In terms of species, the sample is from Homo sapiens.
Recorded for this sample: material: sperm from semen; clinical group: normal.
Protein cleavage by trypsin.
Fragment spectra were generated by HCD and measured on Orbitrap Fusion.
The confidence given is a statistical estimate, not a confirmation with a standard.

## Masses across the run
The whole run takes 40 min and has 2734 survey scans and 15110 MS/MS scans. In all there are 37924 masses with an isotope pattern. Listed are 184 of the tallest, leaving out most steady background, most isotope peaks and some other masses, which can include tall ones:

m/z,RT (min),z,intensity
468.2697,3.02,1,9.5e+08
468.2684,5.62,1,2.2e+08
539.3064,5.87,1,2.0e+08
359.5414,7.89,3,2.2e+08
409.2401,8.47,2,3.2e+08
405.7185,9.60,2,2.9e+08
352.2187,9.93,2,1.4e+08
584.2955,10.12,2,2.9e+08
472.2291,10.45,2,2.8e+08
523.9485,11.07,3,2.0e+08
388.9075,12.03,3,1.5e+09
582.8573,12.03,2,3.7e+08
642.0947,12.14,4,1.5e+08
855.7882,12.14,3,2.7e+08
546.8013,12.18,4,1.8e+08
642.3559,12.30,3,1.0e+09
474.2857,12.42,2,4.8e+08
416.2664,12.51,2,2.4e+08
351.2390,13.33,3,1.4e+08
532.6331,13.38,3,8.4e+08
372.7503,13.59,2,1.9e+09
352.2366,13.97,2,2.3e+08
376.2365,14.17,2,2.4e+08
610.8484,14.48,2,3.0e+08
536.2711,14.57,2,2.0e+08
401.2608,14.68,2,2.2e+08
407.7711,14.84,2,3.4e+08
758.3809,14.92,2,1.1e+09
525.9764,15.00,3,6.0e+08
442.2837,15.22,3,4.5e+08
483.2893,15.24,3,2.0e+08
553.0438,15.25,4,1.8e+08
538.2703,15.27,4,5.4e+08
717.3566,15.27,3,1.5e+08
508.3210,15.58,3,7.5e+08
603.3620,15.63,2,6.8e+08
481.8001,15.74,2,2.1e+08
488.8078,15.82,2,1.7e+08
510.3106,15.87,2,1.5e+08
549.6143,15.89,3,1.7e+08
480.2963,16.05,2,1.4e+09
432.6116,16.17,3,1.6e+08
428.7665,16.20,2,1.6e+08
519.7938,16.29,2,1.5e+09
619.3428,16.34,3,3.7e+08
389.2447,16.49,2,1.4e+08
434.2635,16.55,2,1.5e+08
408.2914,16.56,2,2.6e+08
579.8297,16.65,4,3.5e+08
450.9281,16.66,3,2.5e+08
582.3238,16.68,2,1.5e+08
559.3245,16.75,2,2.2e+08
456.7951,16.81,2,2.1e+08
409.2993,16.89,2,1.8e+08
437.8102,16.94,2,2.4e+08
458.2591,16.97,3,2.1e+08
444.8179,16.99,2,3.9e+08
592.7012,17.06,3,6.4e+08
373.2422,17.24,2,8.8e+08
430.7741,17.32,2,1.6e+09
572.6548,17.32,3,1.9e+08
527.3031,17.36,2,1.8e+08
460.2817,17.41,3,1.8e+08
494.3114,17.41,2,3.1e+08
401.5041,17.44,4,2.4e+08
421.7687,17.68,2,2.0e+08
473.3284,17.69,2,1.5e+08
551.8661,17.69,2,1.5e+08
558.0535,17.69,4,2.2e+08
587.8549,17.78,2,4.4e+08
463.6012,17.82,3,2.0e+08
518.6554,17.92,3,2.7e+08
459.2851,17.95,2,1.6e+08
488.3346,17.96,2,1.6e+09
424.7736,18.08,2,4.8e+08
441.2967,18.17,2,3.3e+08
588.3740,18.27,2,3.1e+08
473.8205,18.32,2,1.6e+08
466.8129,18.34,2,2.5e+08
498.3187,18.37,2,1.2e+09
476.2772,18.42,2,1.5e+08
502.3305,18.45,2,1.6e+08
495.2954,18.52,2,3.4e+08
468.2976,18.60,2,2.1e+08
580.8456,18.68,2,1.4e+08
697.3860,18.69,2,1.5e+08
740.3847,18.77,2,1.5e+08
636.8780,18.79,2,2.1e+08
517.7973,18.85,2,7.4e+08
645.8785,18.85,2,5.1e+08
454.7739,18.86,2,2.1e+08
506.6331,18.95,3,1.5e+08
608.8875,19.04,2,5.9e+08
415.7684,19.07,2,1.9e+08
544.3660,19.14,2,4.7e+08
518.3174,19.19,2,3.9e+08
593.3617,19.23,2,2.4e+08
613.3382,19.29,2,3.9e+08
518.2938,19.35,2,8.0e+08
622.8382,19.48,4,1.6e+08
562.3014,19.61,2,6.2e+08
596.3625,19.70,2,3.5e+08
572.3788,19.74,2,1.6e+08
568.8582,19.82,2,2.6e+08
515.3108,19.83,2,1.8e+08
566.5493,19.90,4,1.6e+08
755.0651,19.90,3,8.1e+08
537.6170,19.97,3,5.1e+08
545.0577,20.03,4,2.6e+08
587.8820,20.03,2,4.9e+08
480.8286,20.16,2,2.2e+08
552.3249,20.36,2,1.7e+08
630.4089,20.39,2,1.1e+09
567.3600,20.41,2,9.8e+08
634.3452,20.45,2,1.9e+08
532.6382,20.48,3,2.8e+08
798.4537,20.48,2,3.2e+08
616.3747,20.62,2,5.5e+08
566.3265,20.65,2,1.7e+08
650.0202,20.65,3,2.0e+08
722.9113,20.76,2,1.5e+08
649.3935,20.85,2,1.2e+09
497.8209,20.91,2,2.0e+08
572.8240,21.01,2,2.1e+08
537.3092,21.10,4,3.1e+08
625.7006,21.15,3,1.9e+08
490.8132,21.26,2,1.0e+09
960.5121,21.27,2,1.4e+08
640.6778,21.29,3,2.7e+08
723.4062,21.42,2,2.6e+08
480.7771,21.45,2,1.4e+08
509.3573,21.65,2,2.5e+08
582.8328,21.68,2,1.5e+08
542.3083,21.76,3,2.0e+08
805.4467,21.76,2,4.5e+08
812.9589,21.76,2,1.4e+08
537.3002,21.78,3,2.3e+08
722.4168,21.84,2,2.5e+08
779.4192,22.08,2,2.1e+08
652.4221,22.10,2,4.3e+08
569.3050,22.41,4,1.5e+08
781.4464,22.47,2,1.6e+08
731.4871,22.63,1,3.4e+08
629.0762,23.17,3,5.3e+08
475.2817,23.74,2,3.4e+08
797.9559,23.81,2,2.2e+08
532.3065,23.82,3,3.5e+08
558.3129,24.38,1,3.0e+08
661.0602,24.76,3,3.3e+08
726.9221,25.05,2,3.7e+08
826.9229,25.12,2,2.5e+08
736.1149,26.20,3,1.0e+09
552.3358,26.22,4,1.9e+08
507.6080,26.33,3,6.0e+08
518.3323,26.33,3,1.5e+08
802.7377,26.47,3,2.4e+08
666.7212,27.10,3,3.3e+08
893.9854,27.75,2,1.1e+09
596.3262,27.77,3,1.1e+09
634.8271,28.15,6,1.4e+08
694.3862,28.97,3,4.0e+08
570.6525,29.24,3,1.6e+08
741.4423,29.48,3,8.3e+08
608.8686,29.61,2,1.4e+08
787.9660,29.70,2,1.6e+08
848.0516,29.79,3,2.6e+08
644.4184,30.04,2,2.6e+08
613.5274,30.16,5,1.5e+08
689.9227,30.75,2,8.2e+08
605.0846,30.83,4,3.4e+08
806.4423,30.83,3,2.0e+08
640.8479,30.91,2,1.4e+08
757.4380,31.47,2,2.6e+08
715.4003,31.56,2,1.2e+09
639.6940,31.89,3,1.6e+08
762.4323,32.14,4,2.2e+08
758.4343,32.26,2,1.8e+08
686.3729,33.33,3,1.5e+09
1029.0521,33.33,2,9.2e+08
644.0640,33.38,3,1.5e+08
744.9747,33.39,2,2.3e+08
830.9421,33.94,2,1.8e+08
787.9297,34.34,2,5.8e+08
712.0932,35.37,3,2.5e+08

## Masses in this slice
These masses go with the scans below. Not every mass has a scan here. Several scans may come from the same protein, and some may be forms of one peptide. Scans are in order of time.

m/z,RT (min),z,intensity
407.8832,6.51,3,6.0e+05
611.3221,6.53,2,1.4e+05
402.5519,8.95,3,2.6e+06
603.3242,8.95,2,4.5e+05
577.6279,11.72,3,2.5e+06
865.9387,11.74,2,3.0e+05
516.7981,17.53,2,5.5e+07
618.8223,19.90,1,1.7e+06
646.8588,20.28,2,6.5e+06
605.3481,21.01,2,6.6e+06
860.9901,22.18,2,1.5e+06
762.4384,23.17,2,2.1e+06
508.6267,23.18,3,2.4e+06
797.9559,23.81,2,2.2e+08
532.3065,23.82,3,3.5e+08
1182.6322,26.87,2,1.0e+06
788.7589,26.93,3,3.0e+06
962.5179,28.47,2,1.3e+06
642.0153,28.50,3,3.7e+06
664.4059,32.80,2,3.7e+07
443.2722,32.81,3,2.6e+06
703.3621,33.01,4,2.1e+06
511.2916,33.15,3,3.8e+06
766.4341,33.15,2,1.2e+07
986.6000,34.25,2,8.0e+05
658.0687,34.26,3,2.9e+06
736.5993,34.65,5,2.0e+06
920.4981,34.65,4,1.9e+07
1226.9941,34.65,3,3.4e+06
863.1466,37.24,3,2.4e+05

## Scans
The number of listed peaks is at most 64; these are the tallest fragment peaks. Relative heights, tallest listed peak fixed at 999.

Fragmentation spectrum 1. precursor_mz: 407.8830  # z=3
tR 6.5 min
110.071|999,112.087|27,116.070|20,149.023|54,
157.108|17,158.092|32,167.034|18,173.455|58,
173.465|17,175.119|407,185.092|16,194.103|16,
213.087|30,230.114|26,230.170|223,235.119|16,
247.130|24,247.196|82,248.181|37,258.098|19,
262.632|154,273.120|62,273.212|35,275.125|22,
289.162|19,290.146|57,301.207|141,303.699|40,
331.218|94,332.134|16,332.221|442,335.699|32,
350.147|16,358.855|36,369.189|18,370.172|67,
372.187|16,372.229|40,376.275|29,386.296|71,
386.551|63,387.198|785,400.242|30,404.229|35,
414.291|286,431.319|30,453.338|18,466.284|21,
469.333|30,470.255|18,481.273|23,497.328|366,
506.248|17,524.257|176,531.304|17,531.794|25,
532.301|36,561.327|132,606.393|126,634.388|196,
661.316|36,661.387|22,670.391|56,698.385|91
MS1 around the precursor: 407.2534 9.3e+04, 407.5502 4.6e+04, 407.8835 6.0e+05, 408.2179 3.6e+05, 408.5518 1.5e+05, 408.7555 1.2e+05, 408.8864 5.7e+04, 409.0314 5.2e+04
Ions assigned: 110.071 immonium H, 112.087 immonium R-NH3, 157.108 y1-H2O, 158.092 y1-NH3, 175.119 y1, 185.092 int(PD-CO), 194.103 y3²⁺, 213.087 int(PD), 230.170 cleaved tag, 235.119 int(HP), 247.130 int(HH-CO), 262.632 y4²⁺, 273.120 y2-NH3, 273.212 a1, 275.125 int(HH), 290.146 y2, 301.207 b1, 350.147 int(HPD), 369.189 y3-H2O, 370.172 y3-NH3, 386.296 a2, 386.551 precursor-CH4SO³⁺, 387.198 y3, 414.291 b2, 497.328 b3-CH4SO, 506.248 y4-H2O, 524.257 y4, 561.327 b3, 634.388 b4-CH4SO, 661.316 y5, 670.391 a4, 698.385 b4
Call: [+229.1629]-ALM[+15.9949]HHPDR
Conf.: high

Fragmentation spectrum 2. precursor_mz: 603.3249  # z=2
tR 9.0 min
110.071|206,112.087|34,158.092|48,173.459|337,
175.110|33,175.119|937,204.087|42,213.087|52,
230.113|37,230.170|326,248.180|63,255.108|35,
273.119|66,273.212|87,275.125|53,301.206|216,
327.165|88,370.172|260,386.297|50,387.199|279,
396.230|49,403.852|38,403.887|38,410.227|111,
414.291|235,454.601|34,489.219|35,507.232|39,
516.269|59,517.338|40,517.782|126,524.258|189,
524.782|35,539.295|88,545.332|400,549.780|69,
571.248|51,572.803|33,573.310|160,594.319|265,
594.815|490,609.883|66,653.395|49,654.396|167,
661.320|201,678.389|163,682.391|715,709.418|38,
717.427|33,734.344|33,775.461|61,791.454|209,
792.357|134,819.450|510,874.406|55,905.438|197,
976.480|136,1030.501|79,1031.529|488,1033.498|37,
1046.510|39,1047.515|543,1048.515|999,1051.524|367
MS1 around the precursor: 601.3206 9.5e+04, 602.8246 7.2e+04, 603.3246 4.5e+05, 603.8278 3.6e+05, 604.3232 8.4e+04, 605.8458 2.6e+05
Against scan 1, this peptide measures about 15.99 Da lighter. Recurring here: that scan's b1, b2, y1, y3, y4 and y5. Moved by the same mass: that scan's b3 to 545.332, b4 to 682.391.
Ions assigned: 110.071 immonium H, 112.087 immonium R-NH3, 158.092 y1-NH3, 175.119 y1, 213.087 int(PD), 230.170 cleaved tag, 273.119 y2-NH3, 273.212 a1, 275.125 int(HH), 301.206 b1, 370.172 y3-NH3, 386.297 a2, 387.199 y3, 410.227 b5²⁺, 414.291 b2, 507.232 y4-NH3, 516.269 b7²⁺, 517.338 a3, 524.258 y4, 545.332 b3, 594.319 precursor-H2O²⁺, 594.815 precursor-NH3²⁺, 654.396 a4, 661.320 y5, 682.391 b4, 791.454 a5, 792.357 y6, 819.450 b5, 905.438 y7, 1031.529 b7
Call: [+229.1629]-ALMHHPDR
Conf.: high

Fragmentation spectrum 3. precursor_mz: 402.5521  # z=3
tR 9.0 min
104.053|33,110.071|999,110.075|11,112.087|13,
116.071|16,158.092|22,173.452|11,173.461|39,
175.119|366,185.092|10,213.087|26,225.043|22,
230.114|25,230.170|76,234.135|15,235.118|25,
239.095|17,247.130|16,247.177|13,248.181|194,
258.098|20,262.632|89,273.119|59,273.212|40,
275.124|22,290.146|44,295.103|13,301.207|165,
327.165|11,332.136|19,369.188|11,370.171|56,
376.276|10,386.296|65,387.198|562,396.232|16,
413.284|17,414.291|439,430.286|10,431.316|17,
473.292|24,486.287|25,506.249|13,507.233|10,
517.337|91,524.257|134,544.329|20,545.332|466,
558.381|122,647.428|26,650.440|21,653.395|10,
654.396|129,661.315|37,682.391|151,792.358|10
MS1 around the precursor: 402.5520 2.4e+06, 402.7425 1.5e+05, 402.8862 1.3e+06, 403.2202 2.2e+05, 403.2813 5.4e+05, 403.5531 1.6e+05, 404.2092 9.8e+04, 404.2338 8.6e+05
Same neutral mass as scan 2, in a different charge state and at about the same time. The peaks in common include that scan's b2, b3, b4, y1, y3, y4, y5 and y6.
Ions assigned: 104.053 immonium M, 110.071 immonium H, 112.087 immonium R-NH3, 158.092 y1-NH3, 175.119 y1, 185.092 int(PD-CO), 213.087 int(PD), 230.170 cleaved tag, 235.118 int(HP), 247.130 int(HH-CO), 262.632 y4²⁺, 273.119 y2-NH3, 273.212 a1, 275.124 int(HH), 290.146 y2, 301.207 b1, 369.188 y3-H2O, 370.171 y3-NH3, 386.296 a2, 387.198 y3, 414.291 b2, 506.249 y4-H2O, 507.233 y4-NH3, 517.337 a3, 524.257 y4, 545.332 b3, 654.396 a4, 661.315 y5, 682.391 b4, 792.358 y6
Call: [+229.1629]-ALMHHPDR
Conf.: high

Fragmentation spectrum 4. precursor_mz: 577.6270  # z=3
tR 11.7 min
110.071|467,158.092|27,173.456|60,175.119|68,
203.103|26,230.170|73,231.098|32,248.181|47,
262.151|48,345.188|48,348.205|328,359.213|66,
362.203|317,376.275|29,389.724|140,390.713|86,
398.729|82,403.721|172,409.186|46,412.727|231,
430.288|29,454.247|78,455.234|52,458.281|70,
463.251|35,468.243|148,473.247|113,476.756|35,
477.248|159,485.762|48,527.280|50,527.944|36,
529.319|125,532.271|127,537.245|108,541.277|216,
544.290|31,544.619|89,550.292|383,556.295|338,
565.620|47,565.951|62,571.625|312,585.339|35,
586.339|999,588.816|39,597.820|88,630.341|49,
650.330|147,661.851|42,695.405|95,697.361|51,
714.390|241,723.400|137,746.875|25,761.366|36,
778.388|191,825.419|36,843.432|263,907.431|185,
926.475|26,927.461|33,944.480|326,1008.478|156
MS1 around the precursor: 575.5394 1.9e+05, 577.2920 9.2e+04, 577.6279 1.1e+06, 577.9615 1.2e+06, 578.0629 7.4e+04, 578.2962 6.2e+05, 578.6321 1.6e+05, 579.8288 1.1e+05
Ions assigned: 110.071 immonium H, 158.092 y1-NH3, 175.119 y1, 203.103 int(TE-CO), 230.170 cleaved tag, 231.098 int(TE), 262.151 y2, 345.188 y3-CH4SO, 359.213 b1, 362.203 b5²⁺, 403.721 b6-H2O²⁺, 409.186 y3, 412.727 b6²⁺, 430.288 a2, 458.281 b2, 468.243 b7-H2O²⁺, 473.247 y4-CH4SO, 477.248 b7²⁺, 529.319 b3, 532.271 b8-H2O²⁺, 537.245 y4, 541.277 b8²⁺, 556.295 precursor-CH4SO³⁺, 571.625 precursor-H2O³⁺, 586.339 b4, 588.816 b9-H2O²⁺, 597.820 b9²⁺, 650.330 y5, 661.851 b10²⁺, 695.405 a5, 714.390 y6-CH4SO, 723.400 b5, 761.366 y6-NH3, 778.388 y6, 843.432 y7-CH4SO, 907.431 y7, 944.480 y8-CH4SO, 1008.478 y8
Call: [+229.1629]-EVAGHTEQLQM[+15.9949]SR
Conf.: high

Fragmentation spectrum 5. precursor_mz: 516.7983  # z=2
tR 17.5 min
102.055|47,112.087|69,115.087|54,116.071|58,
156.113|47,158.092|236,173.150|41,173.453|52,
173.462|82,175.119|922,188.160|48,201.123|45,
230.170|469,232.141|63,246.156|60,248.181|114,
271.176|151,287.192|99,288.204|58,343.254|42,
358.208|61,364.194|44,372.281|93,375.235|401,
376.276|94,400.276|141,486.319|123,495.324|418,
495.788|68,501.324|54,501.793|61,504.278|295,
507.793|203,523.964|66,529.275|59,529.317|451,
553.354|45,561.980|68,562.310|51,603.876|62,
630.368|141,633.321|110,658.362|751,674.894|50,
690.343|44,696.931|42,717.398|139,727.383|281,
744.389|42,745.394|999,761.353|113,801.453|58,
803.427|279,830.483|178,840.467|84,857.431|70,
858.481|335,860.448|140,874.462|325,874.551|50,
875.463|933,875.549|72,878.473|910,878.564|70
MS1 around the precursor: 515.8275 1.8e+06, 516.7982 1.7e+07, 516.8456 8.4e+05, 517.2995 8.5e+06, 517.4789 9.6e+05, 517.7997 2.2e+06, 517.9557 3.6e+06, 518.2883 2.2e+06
Ions assigned: 102.055 immonium E, 112.087 immonium R-NH3, 158.092 y1-NH3, 175.119 y1, 201.123 int(SL), 230.170 cleaved tag, 271.176 y2-NH3, 287.192 b1, 288.204 y2, 358.208 y3-NH3, 372.281 a2, 375.235 y3, 400.276 b2, 501.324 a3, 504.278 y4, 507.793 precursor-H2O²⁺, 529.317 b3, 630.368 a4, 633.321 y5, 658.362 b4, 717.398 a5, 727.383 b5-H2O, 745.394 b5, 830.483 a6, 840.467 b6-H2O, 858.481 b6
Call: [+229.1629]-GIEESLR
Conf.: medium

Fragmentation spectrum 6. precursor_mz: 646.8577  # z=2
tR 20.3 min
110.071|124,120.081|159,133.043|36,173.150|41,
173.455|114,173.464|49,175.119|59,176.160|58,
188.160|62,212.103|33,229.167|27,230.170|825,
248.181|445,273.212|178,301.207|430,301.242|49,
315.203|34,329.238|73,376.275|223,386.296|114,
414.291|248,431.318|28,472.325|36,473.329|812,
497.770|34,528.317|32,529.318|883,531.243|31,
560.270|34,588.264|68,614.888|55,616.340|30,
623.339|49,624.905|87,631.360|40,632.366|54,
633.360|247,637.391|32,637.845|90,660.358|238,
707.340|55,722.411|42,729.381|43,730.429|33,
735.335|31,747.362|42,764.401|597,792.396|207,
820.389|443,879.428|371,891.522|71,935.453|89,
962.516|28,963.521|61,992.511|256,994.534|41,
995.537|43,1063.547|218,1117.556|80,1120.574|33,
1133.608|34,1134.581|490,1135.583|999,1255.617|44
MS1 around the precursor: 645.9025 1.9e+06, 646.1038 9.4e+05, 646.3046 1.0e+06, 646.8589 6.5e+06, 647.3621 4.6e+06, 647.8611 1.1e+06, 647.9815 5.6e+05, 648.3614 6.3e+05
Ions assigned: 133.043 immonium C(cam), 230.170 cleaved tag, 273.212 a1, 301.207 b1, 376.275 y1, 386.296 a2, 414.291 b2, 473.329 y2, 529.318 b3, 632.366 a4, 633.360 y3, 660.358 b4, 764.401 y4, 792.396 a5, 820.389 b5, 879.428 y5, 992.511 y6
Call: [+229.1629]-AIDMC[+57.0215]PK[+229.1629]
Conf.: high

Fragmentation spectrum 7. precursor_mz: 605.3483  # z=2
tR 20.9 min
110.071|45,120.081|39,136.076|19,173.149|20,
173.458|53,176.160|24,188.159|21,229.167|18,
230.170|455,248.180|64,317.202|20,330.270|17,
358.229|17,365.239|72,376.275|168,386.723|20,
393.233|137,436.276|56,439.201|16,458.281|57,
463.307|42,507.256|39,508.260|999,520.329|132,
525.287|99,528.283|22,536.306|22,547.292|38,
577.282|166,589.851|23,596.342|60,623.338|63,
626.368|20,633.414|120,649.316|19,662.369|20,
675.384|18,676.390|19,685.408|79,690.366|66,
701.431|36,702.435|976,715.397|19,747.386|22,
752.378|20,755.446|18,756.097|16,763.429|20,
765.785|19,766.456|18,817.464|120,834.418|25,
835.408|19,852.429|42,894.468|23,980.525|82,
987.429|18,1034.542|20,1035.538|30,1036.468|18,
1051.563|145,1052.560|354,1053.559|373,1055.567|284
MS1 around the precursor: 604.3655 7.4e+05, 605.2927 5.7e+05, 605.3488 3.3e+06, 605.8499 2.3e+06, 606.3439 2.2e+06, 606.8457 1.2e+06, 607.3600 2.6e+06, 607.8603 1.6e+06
Ions assigned: 230.170 cleaved tag, 376.275 y1, 463.307 y2, 520.329 y3, 577.282 b3, 596.342 precursor-H2O²⁺, 626.368 b4-CH4SO, 633.414 y4, 662.369 a4, 690.366 b4, 747.386 b5, 763.429 y5-NH3, 834.418 b6
Call: [+229.1629]-AEM[+15.9949]IGSK[+229.1629]
Conf.: fairly high

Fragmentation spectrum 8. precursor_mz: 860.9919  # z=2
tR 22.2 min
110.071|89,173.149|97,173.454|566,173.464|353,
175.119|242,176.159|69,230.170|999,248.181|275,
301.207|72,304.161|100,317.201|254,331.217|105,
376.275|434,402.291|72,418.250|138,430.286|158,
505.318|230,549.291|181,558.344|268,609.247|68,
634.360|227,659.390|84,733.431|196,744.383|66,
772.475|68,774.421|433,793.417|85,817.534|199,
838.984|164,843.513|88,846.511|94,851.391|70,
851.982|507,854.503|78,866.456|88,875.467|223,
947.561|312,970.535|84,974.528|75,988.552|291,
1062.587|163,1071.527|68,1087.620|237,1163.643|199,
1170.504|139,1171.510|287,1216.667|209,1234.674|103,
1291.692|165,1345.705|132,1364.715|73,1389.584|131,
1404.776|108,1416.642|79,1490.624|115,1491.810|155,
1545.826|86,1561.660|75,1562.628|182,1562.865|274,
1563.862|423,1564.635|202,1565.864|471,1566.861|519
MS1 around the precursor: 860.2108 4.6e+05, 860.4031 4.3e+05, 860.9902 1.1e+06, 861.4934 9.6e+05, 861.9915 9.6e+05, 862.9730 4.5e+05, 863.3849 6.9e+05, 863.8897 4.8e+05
Ions assigned: 230.170 cleaved tag, 317.201 b1, 376.275 y1, 402.291 a2, 430.286 b2, 505.318 y2, 558.344 b3, 634.360 y3, 659.390 b4, 733.431 y4, 774.421 b5, 846.511 y5, 851.982 precursor-H2O²⁺, 875.467 b6, 947.561 y6, 970.535 b7-H2O, 988.552 b7, 1062.587 y7, 1087.620 b8, 1163.643 y8, 1216.667 b9, 1291.692 y9, 1345.705 b10, 1404.776 y10
Call: [+229.1629]-SLQTDTIVEEK[+229.1629]
Conf.: high

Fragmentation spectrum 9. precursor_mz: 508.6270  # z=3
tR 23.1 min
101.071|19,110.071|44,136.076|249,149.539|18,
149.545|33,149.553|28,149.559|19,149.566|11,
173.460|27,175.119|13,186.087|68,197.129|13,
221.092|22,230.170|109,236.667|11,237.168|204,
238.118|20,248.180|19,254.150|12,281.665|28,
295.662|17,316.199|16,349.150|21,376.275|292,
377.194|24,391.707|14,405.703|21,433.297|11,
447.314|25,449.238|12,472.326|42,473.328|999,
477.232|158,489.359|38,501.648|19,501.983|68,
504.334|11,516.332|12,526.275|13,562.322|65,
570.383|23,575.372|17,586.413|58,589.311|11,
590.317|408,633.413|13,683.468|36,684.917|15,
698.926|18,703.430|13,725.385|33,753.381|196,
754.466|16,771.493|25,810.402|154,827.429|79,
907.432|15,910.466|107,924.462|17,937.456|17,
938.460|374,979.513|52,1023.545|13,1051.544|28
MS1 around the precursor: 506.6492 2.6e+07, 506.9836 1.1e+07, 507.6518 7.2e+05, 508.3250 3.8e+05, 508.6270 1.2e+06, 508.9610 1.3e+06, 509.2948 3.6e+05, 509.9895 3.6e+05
Ions assigned: 101.071 immonium Q, 136.076 immonium Y, 186.087 int(GQ), 221.092 int(YG), 230.170 cleaved tag, 237.168 y2²⁺, 349.150 int(YGQ), 376.275 y1, 449.238 a2, 473.328 y2, 477.232 b2, 562.322 a3, 586.413 y3, 590.317 b3, 725.385 a4, 753.381 b4, 754.466 y5-NH3, 771.493 y5, 810.402 b5, 910.466 a6, 938.460 b6, 1023.545 a7, 1051.544 b7
Call: [+229.1629]-SC[+57.0215]LYGQLPK[+229.1629]
Conf.: high

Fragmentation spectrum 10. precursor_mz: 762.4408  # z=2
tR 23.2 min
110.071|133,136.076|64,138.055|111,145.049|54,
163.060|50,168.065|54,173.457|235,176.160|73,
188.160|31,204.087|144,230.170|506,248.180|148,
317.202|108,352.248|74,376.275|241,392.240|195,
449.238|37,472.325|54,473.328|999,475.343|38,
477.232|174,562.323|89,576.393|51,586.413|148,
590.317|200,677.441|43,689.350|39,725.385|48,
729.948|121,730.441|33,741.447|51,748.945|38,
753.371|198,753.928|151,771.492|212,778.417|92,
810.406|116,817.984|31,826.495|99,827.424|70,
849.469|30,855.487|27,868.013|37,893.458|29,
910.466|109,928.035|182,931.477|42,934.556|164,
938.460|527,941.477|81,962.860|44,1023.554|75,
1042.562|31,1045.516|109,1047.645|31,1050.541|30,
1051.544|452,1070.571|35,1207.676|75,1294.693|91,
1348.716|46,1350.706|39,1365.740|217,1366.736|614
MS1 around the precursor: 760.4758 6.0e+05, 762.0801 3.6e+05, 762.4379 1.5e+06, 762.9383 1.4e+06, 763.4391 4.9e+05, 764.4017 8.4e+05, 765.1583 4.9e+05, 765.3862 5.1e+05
Same neutral mass as scan 9, in a different charge state and at about the same time. The peaks in common include scan 9's b3, b5, b6, b7, y1, y2, y3 and y5.
Ions assigned: 136.076 immonium Y, 230.170 cleaved tag, 317.202 b1, 376.275 y1, 449.238 a2, 473.328 y2, 477.232 b2, 562.323 a3, 586.413 y3, 590.317 b3, 753.928 precursor-NH3²⁺, 771.492 y5, 810.406 b5, 910.466 a6, 934.556 y6, 938.460 b6, 1023.554 a7, 1047.645 y7, 1051.544 b7, 1207.676 y8
Call: [+229.1629]-SC[+57.0215]LYGQLPK[+229.1629]
Conf.: high

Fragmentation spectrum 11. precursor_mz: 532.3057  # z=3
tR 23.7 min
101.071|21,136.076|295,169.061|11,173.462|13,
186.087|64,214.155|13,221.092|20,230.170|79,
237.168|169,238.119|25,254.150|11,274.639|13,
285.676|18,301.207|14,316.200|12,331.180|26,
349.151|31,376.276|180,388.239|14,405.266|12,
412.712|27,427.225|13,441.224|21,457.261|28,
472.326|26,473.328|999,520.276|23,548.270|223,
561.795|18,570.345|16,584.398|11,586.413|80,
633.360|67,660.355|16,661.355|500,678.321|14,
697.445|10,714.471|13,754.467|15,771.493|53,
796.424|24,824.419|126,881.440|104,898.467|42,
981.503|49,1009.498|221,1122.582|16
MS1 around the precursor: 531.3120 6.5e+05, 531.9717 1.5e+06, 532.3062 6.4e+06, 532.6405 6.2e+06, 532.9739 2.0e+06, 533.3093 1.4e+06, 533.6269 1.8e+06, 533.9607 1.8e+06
Compared with scan 10, the neutral mass is about 71.03 Da heavier. Shared peaks include scan 10's y1, y2, y3 and y5. Moved by the same mass: scan 10's b1 to 388.239 (b2 here), b2 to 548.270 (b3 here), b3 to 661.355 (b4 here), b5 to 881.440 (b6 here), b6 to 1009.498 (b7 here).
Ions assigned: 101.071 immonium Q, 136.076 immonium Y, 186.087 int(GQ), 221.092 int(YG), 230.170 cleaved tag, 237.168 y2²⁺, 301.207 b1, 349.151 int(YGQ), 376.276 y1, 388.239 b2, 473.328 y2, 520.276 a3, 548.270 b3, 586.413 y3, 633.360 a4, 661.355 b4, 697.445 y4-NH3, 714.471 y4, 754.467 y5-NH3, 771.493 y5, 796.424 a5, 824.419 b5, 881.440 b6, 981.503 a7, 1009.498 b7, 1122.582 b8
Call: [+229.1629]-ASC[+57.0215]LYGQLPK[+229.1629]
Conf.: high

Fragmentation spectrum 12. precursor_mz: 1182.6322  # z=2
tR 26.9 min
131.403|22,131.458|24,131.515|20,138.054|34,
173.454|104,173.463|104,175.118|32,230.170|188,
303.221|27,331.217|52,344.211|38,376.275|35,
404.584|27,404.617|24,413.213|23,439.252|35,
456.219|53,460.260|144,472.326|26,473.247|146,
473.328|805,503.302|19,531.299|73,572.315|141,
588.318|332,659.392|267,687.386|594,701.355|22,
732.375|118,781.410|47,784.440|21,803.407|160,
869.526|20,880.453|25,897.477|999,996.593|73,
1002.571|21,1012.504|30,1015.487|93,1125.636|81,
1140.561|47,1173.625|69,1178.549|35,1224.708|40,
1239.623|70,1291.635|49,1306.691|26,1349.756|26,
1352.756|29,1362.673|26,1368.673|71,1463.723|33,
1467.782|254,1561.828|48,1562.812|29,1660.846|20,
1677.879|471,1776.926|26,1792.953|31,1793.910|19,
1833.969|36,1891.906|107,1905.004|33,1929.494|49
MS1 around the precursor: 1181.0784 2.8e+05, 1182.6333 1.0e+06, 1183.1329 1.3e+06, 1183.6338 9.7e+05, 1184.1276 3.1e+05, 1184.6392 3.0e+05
Ions assigned: 175.118 y1, 230.170 cleaved tag, 303.221 a1, 331.217 b1, 439.252 int(PLVE), 456.219 y5-NH3, 460.260 b2, 473.247 y5, 503.302 a3, 531.299 b3, 572.315 y6, 588.318 b4, 659.392 a5, 687.386 b5, 701.355 y7, 784.440 b6, 880.453 y9-NH3, 897.477 y9, 996.593 b8, 1012.504 y10, 1125.636 b9, 1140.561 y11, 1173.625 precursor-H2O²⁺, 1224.708 b10, 1239.623 y12, 1352.756 b11, 1368.673 y13, 1467.782 b12, 1562.812 y15-H2O, 1660.846 y16-NH3, 1677.879 y16, 1792.953 b15, 1833.969 y18, 1905.004 y19
Call: [+229.1629]-TEAGVPLVEVQDPVEVPSGGR
Conf.: high
Looks chimeric with: [+229.1629]-NTGTEAPDYLATVDVDPK[+229.1629]/2 at m/z 1182.62, with 376.275 y1, 473.328 y2, 732.375 b5, 803.407 b6, 1002.571 y7, 1015.487 b8, 1178.549 b9, 1291.635 b10, 1349.756 y10, 1362.673 b11, 1463.723 b12, 1561.828 y12, 1891.906 b16

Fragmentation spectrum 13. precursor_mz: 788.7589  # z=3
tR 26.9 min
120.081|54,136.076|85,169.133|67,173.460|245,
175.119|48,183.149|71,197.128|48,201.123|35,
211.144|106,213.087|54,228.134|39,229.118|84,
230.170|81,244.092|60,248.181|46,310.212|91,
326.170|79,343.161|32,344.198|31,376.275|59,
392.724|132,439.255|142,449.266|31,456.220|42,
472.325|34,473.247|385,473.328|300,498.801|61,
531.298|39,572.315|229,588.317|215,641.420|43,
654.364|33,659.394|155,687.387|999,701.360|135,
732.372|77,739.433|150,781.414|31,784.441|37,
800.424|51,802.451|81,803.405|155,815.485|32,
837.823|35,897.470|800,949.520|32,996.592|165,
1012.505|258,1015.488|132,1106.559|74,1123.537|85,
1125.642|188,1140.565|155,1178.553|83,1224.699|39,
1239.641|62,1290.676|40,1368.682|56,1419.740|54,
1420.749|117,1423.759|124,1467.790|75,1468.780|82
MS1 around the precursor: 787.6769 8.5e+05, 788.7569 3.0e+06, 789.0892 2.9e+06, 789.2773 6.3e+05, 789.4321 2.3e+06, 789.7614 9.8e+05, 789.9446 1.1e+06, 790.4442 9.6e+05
The same neutral mass as scan 12, at another charge and at about the same time. Shared peaks include scan 12's y1, y5, y6, y7, y10, y11, y12 and y13.
Ions assigned: 169.133 int(VP-CO), 175.119 y1, 183.149 int(PL-CO), 197.128 int(VP), 201.123 int(VE-CO), 211.144 int(PL), 213.087 int(DP), 228.134 int(VQ), 229.118 int(VE), 230.170 cleaved tag, 244.092 int(QD), 310.212 int(VPL), 326.170 int(PVE), 343.161 int(VQD), 439.255 int(PLVE), 456.220 y5-NH3, 473.247 y5, 531.298 b3, 572.315 y6, 588.317 b4, 659.394 a5, 687.387 b5, 701.360 y7, 784.441 b6, 800.424 y8, 996.592 b8, 1012.505 y10, 1123.537 y11-NH3, 1125.642 b9, 1140.565 y11, 1224.699 b10, 1239.641 y12, 1368.682 y13, 1467.790 b12
Call: [+229.1629]-TEAGVPLVEVQDPVEVPSGGR
Conf.: high
Looks chimeric with: [+229.1629]-NTGTEAPDYLATVDVDPK[+229.1629]/3 at m/z 788.75, with 376.275 y1, 473.328 y2, 732.372 b5, 802.451 y5, 803.405 b6, 1015.488 b8, 1178.553 b9

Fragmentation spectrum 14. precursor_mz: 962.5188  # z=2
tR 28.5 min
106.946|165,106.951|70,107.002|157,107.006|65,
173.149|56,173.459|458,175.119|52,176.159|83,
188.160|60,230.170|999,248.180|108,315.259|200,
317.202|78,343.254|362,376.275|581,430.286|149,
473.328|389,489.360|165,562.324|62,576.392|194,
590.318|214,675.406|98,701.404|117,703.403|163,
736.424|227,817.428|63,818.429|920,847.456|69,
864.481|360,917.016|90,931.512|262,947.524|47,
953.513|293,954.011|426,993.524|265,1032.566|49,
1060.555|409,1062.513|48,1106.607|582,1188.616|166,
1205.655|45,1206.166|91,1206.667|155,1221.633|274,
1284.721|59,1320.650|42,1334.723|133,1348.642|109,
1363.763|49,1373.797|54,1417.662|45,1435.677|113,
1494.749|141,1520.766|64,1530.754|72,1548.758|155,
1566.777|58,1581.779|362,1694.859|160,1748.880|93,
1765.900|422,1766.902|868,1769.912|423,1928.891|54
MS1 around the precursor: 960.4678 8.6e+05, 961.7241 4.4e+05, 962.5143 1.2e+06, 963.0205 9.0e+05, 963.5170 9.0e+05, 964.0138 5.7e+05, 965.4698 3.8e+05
Ions assigned: 230.170 cleaved tag, 315.259 a1, 343.254 b1, 376.275 y1, 430.286 b2, 489.360 y2, 562.324 a3, 576.392 y3, 590.318 b3, 675.406 a4, 703.403 b4, 736.424 y4, 818.429 b5, 847.456 y5-NH3, 864.481 y5, 931.512 b6, 953.513 precursor-H2O²⁺, 954.011 precursor-NH3²⁺, 993.524 y6, 1032.566 a7, 1060.555 b7, 1106.607 y7, 1188.616 b8, 1221.633 y8, 1320.650 a9, 1334.723 y9, 1348.642 b9, 1417.662 b10-H2O, 1435.677 b10, 1494.749 y10, 1520.766 a11, 1530.754 b11-H2O, 1548.758 b11, 1581.779 y11
Call: [+229.1629]-LSC[+57.0215]LDLEQC[+57.0215]SLK[+229.1629]
Conf.: high

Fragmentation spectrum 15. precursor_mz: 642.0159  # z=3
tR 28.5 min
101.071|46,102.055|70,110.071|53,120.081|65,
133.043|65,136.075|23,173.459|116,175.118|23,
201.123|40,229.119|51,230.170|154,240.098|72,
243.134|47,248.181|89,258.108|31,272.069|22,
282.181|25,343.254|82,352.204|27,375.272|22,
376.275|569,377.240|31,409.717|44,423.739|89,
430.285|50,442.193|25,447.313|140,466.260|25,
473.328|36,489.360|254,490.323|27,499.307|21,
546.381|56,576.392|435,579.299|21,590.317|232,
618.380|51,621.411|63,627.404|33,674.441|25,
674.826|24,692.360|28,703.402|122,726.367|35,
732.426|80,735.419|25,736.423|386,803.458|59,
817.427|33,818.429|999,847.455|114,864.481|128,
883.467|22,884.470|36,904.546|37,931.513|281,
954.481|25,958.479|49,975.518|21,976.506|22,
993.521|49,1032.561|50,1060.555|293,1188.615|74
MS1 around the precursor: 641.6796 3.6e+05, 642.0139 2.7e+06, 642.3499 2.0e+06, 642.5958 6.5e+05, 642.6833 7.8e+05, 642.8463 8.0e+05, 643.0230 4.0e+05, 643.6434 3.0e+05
The same neutral mass as scan 14, at another charge and at about the same time. Recurring here: scan 14's b7, b8, y1, y2, y3, y4, y5 and y6.
Ions assigned: 101.071 immonium Q, 102.055 immonium E, 133.043 immonium C(cam), 201.123 int(SL), 229.119 int(LD), 230.170 cleaved tag, 240.098 int(EQ-H2O), 243.134 int(LE), 258.108 int(EQ), 343.254 b1, 376.275 y1, 423.739 y5-H2O²⁺, 430.285 b2, 489.360 y2, 576.392 y3, 590.317 b3, 703.402 b4, 736.423 y4, 818.429 b5, 847.455 y5-NH3, 864.481 y5, 931.513 b6, 975.518 y6-H2O, 976.506 y6-NH3, 993.521 y6, 1032.561 a7, 1060.555 b7, 1188.615 b8
Call: [+229.1629]-LSC[+57.0215]LDLEQC[+57.0215]SLK[+229.1629]
Conf.: high

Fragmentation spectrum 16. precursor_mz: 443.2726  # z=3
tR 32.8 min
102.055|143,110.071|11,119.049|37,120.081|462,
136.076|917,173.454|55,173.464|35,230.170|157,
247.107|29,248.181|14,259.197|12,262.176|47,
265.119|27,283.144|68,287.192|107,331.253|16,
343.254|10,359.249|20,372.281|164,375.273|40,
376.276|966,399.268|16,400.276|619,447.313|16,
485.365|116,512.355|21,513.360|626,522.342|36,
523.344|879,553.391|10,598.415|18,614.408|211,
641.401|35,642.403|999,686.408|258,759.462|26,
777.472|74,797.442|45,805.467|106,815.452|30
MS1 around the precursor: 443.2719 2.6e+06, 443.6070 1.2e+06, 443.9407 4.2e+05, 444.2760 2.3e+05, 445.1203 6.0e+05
Ions assigned: 102.055 immonium E, 120.081 immonium F, 136.076 immonium Y, 230.170 cleaved tag, 259.197 a1, 262.176 y2²⁺, 287.192 b1, 359.249 y1-NH3, 372.281 a2, 376.276 y1, 400.276 b2, 485.365 a3, 513.360 b3, 523.344 y2, 614.408 a4, 642.403 b4, 686.408 y3, 777.472 a5, 797.442 y4-H2O, 805.467 b5, 815.452 y4
Call: [+229.1629]-GLLEYFK[+229.1629]
Conf.: high

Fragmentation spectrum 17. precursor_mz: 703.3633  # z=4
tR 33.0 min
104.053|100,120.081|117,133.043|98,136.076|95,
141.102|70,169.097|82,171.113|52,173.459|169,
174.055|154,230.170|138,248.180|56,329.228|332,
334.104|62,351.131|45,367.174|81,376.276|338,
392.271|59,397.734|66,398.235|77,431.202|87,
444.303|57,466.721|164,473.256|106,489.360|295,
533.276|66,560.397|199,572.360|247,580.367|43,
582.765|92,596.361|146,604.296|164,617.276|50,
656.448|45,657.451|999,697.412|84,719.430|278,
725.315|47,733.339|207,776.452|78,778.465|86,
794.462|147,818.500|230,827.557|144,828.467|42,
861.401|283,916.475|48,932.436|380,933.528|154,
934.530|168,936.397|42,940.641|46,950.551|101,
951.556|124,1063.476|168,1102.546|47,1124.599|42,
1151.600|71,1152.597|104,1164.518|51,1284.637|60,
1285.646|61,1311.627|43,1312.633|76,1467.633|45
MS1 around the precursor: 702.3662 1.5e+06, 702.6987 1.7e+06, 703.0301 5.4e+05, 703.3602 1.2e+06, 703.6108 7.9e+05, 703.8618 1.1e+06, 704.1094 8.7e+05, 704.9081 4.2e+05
Ions assigned: 104.053 immonium M, 141.102 int(PA-CO), 169.097 int(PA), 171.113 int(LG), 230.170 cleaved tag, 329.228 y4²⁺, 376.276 y1, 473.256 b2, 489.360 y2, 560.397 y3, 604.296 b3, 657.451 y4, 733.339 b4, 827.557 y6, 861.401 b5, 932.436 b6, 940.641 y7, 1063.476 b7, 1164.518 b8, 1467.633 b11
Call: [+229.1629]-QDMEQAMTSSEMANSLGLPALK[+229.1629]
Conf.: fairly high

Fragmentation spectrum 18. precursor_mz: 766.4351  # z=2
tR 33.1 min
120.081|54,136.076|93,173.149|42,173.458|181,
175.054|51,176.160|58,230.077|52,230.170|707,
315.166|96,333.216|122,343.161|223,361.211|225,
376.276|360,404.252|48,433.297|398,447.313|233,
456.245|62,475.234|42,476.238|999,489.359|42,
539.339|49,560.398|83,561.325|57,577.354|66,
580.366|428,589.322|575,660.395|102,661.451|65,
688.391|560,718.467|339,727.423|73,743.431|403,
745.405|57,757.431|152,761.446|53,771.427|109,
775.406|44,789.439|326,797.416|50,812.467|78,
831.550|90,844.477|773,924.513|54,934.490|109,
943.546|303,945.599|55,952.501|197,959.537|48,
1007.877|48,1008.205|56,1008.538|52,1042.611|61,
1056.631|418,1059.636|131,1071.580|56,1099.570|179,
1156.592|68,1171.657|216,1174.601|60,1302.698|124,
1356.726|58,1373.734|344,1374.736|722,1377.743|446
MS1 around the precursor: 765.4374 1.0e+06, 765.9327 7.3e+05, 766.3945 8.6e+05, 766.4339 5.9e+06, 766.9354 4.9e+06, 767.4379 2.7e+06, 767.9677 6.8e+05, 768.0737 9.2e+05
Ions assigned: 120.081 immonium F, 136.076 immonium Y, 230.170 cleaved tag, 333.216 a1, 361.211 b1, 376.276 y1, 433.297 y2, 476.238 b2, 561.325 a3, 580.366 y3, 589.322 b3, 660.395 a4, 688.391 b4, 743.431 y4, 757.431 precursor-H2O²⁺, 761.446 a5, 771.427 b5-H2O, 789.439 b5, 844.477 y5, 924.513 a6, 934.490 b6-H2O, 943.546 y6, 952.501 b6, 1056.631 y7, 1071.580 a7, 1099.570 b7, 1156.592 b8, 1171.657 y8
Call: [+229.1629]-MDLVTYFGK[+229.1629]
Conf.: high

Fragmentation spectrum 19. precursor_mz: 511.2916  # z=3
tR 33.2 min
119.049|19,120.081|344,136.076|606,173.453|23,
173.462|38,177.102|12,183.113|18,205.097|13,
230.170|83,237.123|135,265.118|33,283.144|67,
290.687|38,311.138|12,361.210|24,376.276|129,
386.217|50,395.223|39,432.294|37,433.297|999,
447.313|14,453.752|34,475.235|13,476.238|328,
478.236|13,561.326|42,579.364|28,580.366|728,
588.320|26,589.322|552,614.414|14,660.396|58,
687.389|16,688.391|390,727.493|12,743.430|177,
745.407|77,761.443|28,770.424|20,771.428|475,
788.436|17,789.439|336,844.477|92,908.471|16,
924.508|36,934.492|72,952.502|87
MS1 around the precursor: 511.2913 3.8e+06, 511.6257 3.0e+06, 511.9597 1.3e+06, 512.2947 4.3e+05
The same neutral mass as scan 18, at another charge and at about the same time. The peaks in common include scan 18's b4, b5, b6, y1, y2, y3, y4 and y5.
Ions assigned: 120.081 immonium F, 136.076 immonium Y, 177.102 int(FG-CO), 205.097 int(FG), 230.170 cleaved tag, 237.123 int(TY-CO), 265.118 int(TY), 283.144 int(YF-CO), 290.687 y3²⁺, 311.138 int(YF), 361.210 b1, 376.276 y1, 433.297 y2, 476.238 b2, 561.326 a3, 580.366 y3, 589.322 b3, 660.396 a4, 688.391 b4, 743.430 y4, 761.443 a5, 771.428 b5-H2O, 789.439 b5, 844.477 y5, 924.508 a6, 934.492 b6-H2O, 952.502 b6
Call: [+229.1629]-MDLVTYFGK[+229.1629]
Conf.: high

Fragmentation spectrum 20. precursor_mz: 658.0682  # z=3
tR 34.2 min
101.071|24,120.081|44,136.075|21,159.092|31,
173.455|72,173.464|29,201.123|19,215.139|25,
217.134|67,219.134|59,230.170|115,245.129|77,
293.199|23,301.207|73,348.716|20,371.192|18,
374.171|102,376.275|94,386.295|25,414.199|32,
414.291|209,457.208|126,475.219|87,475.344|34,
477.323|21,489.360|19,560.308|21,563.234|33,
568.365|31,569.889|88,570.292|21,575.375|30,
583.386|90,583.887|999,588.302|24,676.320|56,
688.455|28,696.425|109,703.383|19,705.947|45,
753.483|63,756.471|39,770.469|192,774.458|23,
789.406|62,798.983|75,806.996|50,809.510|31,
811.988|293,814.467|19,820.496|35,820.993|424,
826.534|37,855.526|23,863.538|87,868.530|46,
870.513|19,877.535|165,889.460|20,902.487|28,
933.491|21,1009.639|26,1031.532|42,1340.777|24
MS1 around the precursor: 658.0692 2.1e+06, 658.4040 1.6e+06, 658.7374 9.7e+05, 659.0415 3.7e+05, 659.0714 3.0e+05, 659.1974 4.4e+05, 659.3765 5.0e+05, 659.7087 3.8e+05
Ions assigned: 101.071 immonium Q, 120.081 immonium F, 201.123 y2-H2O, 215.139 int(TL), 217.134 int(PF-CO), 219.134 y2, 230.170 cleaved tag, 245.129 int(PF), 301.207 b1, 374.171 int(PFE), 386.295 a2, 414.291 b2, 475.219 int(PFET), 568.365 b4, 575.375 b7-NH3²⁺, 583.887 b7²⁺, 588.302 int(PFETL), 696.425 b5, 705.947 b9²⁺, 753.483 int(PGQLK[+229.1629]), 770.469 b10²⁺, 809.510 b6, 811.988 b11-H2O²⁺, 820.993 b11²⁺, 868.530 b12-H2O²⁺, 877.535 b12²⁺
Call: [+229.1629]-ALPGQLK[+229.1629]PFETLLS
Conf.: high

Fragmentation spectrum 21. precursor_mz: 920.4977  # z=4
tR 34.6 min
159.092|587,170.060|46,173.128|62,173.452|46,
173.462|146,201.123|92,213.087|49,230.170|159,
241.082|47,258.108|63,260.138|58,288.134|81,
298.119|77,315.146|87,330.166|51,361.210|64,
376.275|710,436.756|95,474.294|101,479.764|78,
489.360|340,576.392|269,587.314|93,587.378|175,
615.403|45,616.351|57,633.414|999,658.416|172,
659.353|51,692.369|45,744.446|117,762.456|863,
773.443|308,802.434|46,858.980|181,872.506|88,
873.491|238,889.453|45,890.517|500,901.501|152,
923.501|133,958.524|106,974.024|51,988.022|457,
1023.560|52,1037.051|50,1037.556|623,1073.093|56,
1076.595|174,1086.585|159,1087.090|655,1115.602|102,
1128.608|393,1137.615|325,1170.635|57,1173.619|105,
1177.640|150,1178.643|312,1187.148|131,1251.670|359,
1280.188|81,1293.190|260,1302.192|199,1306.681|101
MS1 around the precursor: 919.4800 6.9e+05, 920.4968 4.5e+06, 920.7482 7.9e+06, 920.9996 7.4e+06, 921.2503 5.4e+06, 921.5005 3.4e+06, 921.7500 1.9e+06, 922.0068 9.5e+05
Ions assigned: 159.092 immonium W, 173.128 int(VT-CO), 201.123 int(VT), 230.170 cleaved tag, 258.108 int(QE), 260.138 int(TW-CO), 288.134 int(TW), 315.146 int(WQ), 330.166 int(TVE), 361.210 b1, 376.275 y1, 436.756 y6-H2O²⁺, 474.294 b2, 489.360 y2, 576.392 y3, 587.378 b3, 615.403 y4-H2O, 616.351 int(K[+229.1629]EE), 633.414 y4, 658.416 b4, 744.446 y5-H2O, 762.456 y5, 773.443 b5, 802.434 int(WK[+229.1629]EE), 858.980 b11²⁺, 872.506 y6-H2O, 873.491 y6-NH3, 890.517 y6, 901.501 b6, 923.501 b12²⁺, 958.524 b7, 988.022 b13²⁺, 1037.556 b14²⁺, 1076.595 y7, 1086.585 b8, 1087.090 b15²⁺, 1128.608 b16-H2O²⁺, 1137.615 b16²⁺, 1173.619 b9, 1177.640 y8, 1178.643 b17-NH3²⁺, 1187.148 b17²⁺, 1251.670 b18²⁺, 1293.190 b19-H2O²⁺, 1302.192 b19²⁺, 1306.681 y9
Call: [+229.1629]-MLLADQGQSWK[+229.1629]EEVVTVETWQEGSLK[+229.1629]
Conf.: high

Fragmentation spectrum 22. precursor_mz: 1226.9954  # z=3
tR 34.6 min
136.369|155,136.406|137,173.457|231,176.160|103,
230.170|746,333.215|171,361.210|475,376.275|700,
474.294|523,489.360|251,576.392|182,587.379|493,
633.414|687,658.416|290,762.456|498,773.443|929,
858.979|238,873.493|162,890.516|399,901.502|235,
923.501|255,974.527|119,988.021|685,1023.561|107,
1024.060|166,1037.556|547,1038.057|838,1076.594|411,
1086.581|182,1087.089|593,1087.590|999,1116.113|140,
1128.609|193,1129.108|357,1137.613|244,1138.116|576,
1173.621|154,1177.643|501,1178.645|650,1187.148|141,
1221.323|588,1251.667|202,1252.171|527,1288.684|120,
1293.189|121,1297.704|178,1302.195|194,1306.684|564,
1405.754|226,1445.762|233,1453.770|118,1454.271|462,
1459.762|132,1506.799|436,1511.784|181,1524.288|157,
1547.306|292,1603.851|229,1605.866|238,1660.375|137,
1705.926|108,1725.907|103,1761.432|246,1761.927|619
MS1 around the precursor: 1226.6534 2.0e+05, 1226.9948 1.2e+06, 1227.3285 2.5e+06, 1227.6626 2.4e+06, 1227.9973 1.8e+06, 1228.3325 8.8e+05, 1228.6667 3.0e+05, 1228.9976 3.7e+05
The same neutral mass as scan 21, at another charge and at about the same time. Recurring here: scan 21's y2, y3, y4, y5, y6, y7, y8 and y9.
Ions assigned: 230.170 cleaved tag, 333.215 a1, 361.210 b1, 376.275 y1, 474.294 b2, 489.360 y2, 576.392 y3, 587.379 b3, 633.414 y4, 658.416 b4, 762.456 y5, 773.443 b5, 858.979 b11²⁺, 873.493 y6-NH3, 890.516 y6, 901.502 b6, 923.501 b12²⁺, 988.021 b13²⁺, 1037.556 b14²⁺, 1038.057 b14²⁺ 13C, 1076.594 y7, 1086.581 b8, 1087.089 b15²⁺, 1087.590 b15²⁺ 13C, 1128.609 b16-H2O²⁺, 1129.108 b16-NH3²⁺, 1137.613 b16²⁺, 1138.116 b16²⁺ 13C, 1173.621 b9, 1177.643 y8, 1178.645 b17-NH3²⁺, 1187.148 b17²⁺, 1221.323 precursor-NH3³⁺, 1251.667 b18²⁺, 1252.171 b18²⁺ 13C, 1288.684 y9-H2O, 1293.189 b19-H2O²⁺, 1302.195 b19²⁺, 1306.684 y9, 1405.754 y10, 1453.770 y21²⁺, 1506.799 y11, 1605.866 y12
Call: [+229.1629]-MLLADQGQSWK[+229.1629]EEVVTVETWQEGSLK[+229.1629]
Conf.: high

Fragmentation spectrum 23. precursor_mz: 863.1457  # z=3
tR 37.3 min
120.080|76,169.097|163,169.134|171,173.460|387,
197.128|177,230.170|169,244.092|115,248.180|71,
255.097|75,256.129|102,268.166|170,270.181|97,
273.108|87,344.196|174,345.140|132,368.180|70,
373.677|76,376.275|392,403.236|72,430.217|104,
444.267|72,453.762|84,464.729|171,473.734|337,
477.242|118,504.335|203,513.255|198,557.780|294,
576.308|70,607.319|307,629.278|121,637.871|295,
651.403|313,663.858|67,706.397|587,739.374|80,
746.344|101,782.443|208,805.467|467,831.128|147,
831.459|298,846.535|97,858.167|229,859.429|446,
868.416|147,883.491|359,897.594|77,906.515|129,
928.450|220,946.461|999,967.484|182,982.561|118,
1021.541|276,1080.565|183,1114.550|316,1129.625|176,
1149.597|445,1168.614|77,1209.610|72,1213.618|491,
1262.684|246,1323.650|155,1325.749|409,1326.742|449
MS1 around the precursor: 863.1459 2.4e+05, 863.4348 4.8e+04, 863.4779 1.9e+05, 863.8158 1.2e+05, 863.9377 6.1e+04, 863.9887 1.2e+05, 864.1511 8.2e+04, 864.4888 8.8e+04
Ions assigned: 120.080 immonium F, 230.170 cleaved tag, 344.196 int(PVF), 345.140 int(TDQ), 376.275 y1, 444.267 b2, 504.335 y2, 651.403 y3, 706.397 b4, 782.443 y4, 805.467 b5, 883.491 y5, 906.515 b6, 982.561 y6, 1021.541 b7, 1129.625 y7, 1149.597 b8, 1262.684 b9, 1325.749 y9, 1326.742 y9 13C
Call: [+229.1629]-DVYVVTDQIPVFVTMFQK[+229.1629]
Conf.: high

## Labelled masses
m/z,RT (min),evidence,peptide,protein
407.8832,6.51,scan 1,[+229.1629]-ALM[+15.9949]HHPDR,DNAJC7
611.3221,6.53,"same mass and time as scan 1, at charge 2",[+229.1629]-ALM[+15.9949]HHPDR,DNAJC7
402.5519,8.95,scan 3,[+229.1629]-ALMHHPDR,DNAJC7
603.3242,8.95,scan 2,[+229.1629]-ALMHHPDR,DNAJC7
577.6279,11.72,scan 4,[+229.1629]-EVAGHTEQLQM[+15.9949]SR,KRT19 (or a close relative)
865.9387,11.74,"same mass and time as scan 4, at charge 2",[+229.1629]-EVAGHTEQLQM[+15.9949]SR,KRT19 (or a close relative)
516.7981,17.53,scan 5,[+229.1629]-GIEESLR (uncertain),-
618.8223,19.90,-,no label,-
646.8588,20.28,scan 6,[+229.1629]-AIDMC[+57.0215]PK[+229.1629],DNAJC7
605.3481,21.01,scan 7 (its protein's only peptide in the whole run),[+229.1629]-AEM[+15.9949]IGSK[+229.1629],FCGBP (rests on one peptide)
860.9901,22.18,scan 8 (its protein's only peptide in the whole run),[+229.1629]-SLQTDTIVEEK[+229.1629],FSCB (rests on one peptide)
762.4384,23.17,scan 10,[+229.1629]-SC[+57.0215]LYGQLPK[+229.1629],GSTP1
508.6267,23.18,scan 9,[+229.1629]-SC[+57.0215]LYGQLPK[+229.1629],GSTP1
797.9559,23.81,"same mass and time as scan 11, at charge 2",[+229.1629]-ASC[+57.0215]LYGQLPK[+229.1629],GSTP1
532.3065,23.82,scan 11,[+229.1629]-ASC[+57.0215]LYGQLPK[+229.1629],GSTP1
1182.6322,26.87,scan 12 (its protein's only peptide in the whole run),[+229.1629]-TEAGVPLVEVQDPVEVPSGGR,CCDC116 (rests on one peptide)
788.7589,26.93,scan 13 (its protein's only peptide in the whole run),[+229.1629]-TEAGVPLVEVQDPVEVPSGGR,CCDC116 (rests on one peptide)
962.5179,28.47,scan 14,[+229.1629]-LSC[+57.0215]LDLEQC[+57.0215]SLK[+229.1629],MALT1
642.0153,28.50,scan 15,[+229.1629]-LSC[+57.0215]LDLEQC[+57.0215]SLK[+229.1629],MALT1
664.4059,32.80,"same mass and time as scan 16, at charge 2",[+229.1629]-GLLEYFK[+229.1629],ATL3
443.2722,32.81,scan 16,[+229.1629]-GLLEYFK[+229.1629],ATL3
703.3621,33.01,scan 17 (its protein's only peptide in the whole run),[+229.1629]-QDMEQAMTSSEMANSLGLPALK[+229.1629],ARL1 (rests on one peptide)
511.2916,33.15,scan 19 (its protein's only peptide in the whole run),[+229.1629]-MDLVTYFGK[+229.1629],CNP (rests on one peptide)
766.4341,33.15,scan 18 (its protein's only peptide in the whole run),[+229.1629]-MDLVTYFGK[+229.1629],CNP (rests on one peptide)
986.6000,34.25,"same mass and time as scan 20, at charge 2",[+229.1629]-ALPGQLK[+229.1629]PFETLLS,GSTP1
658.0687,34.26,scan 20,[+229.1629]-ALPGQLK[+229.1629]PFETLLS,GSTP1
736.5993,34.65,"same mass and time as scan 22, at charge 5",[+229.1629]-MLLADQGQSWK[+229.1629]EEVVTVETWQEGSLK[+229.1629],GSTP1
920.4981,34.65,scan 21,[+229.1629]-MLLADQGQSWK[+229.1629]EEVVTVETWQEGSLK[+229.1629],GSTP1
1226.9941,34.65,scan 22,[+229.1629]-MLLADQGQSWK[+229.1629]EEVVTVETWQEGSLK[+229.1629],GSTP1
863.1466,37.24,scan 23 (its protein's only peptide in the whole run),[+229.1629]-DVYVVTDQIPVFVTMFQK[+229.1629],GPNMB (rests on one peptide)

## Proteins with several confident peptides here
- Scans 1, 2, 3 and 6: 2 peptides of DnaJ homolog subfamily C member 7 (DNAJC7, Q99615). These scans cover residues 54-60 and 405-412 of its 494 residues.
- Scans 9, 10, 11, 20, 21 and 22: 4 peptides of Glutathione S-transferase P (GSTP1, P09211). These scans cover residues 20-55 and 122-135 of its 210 residues.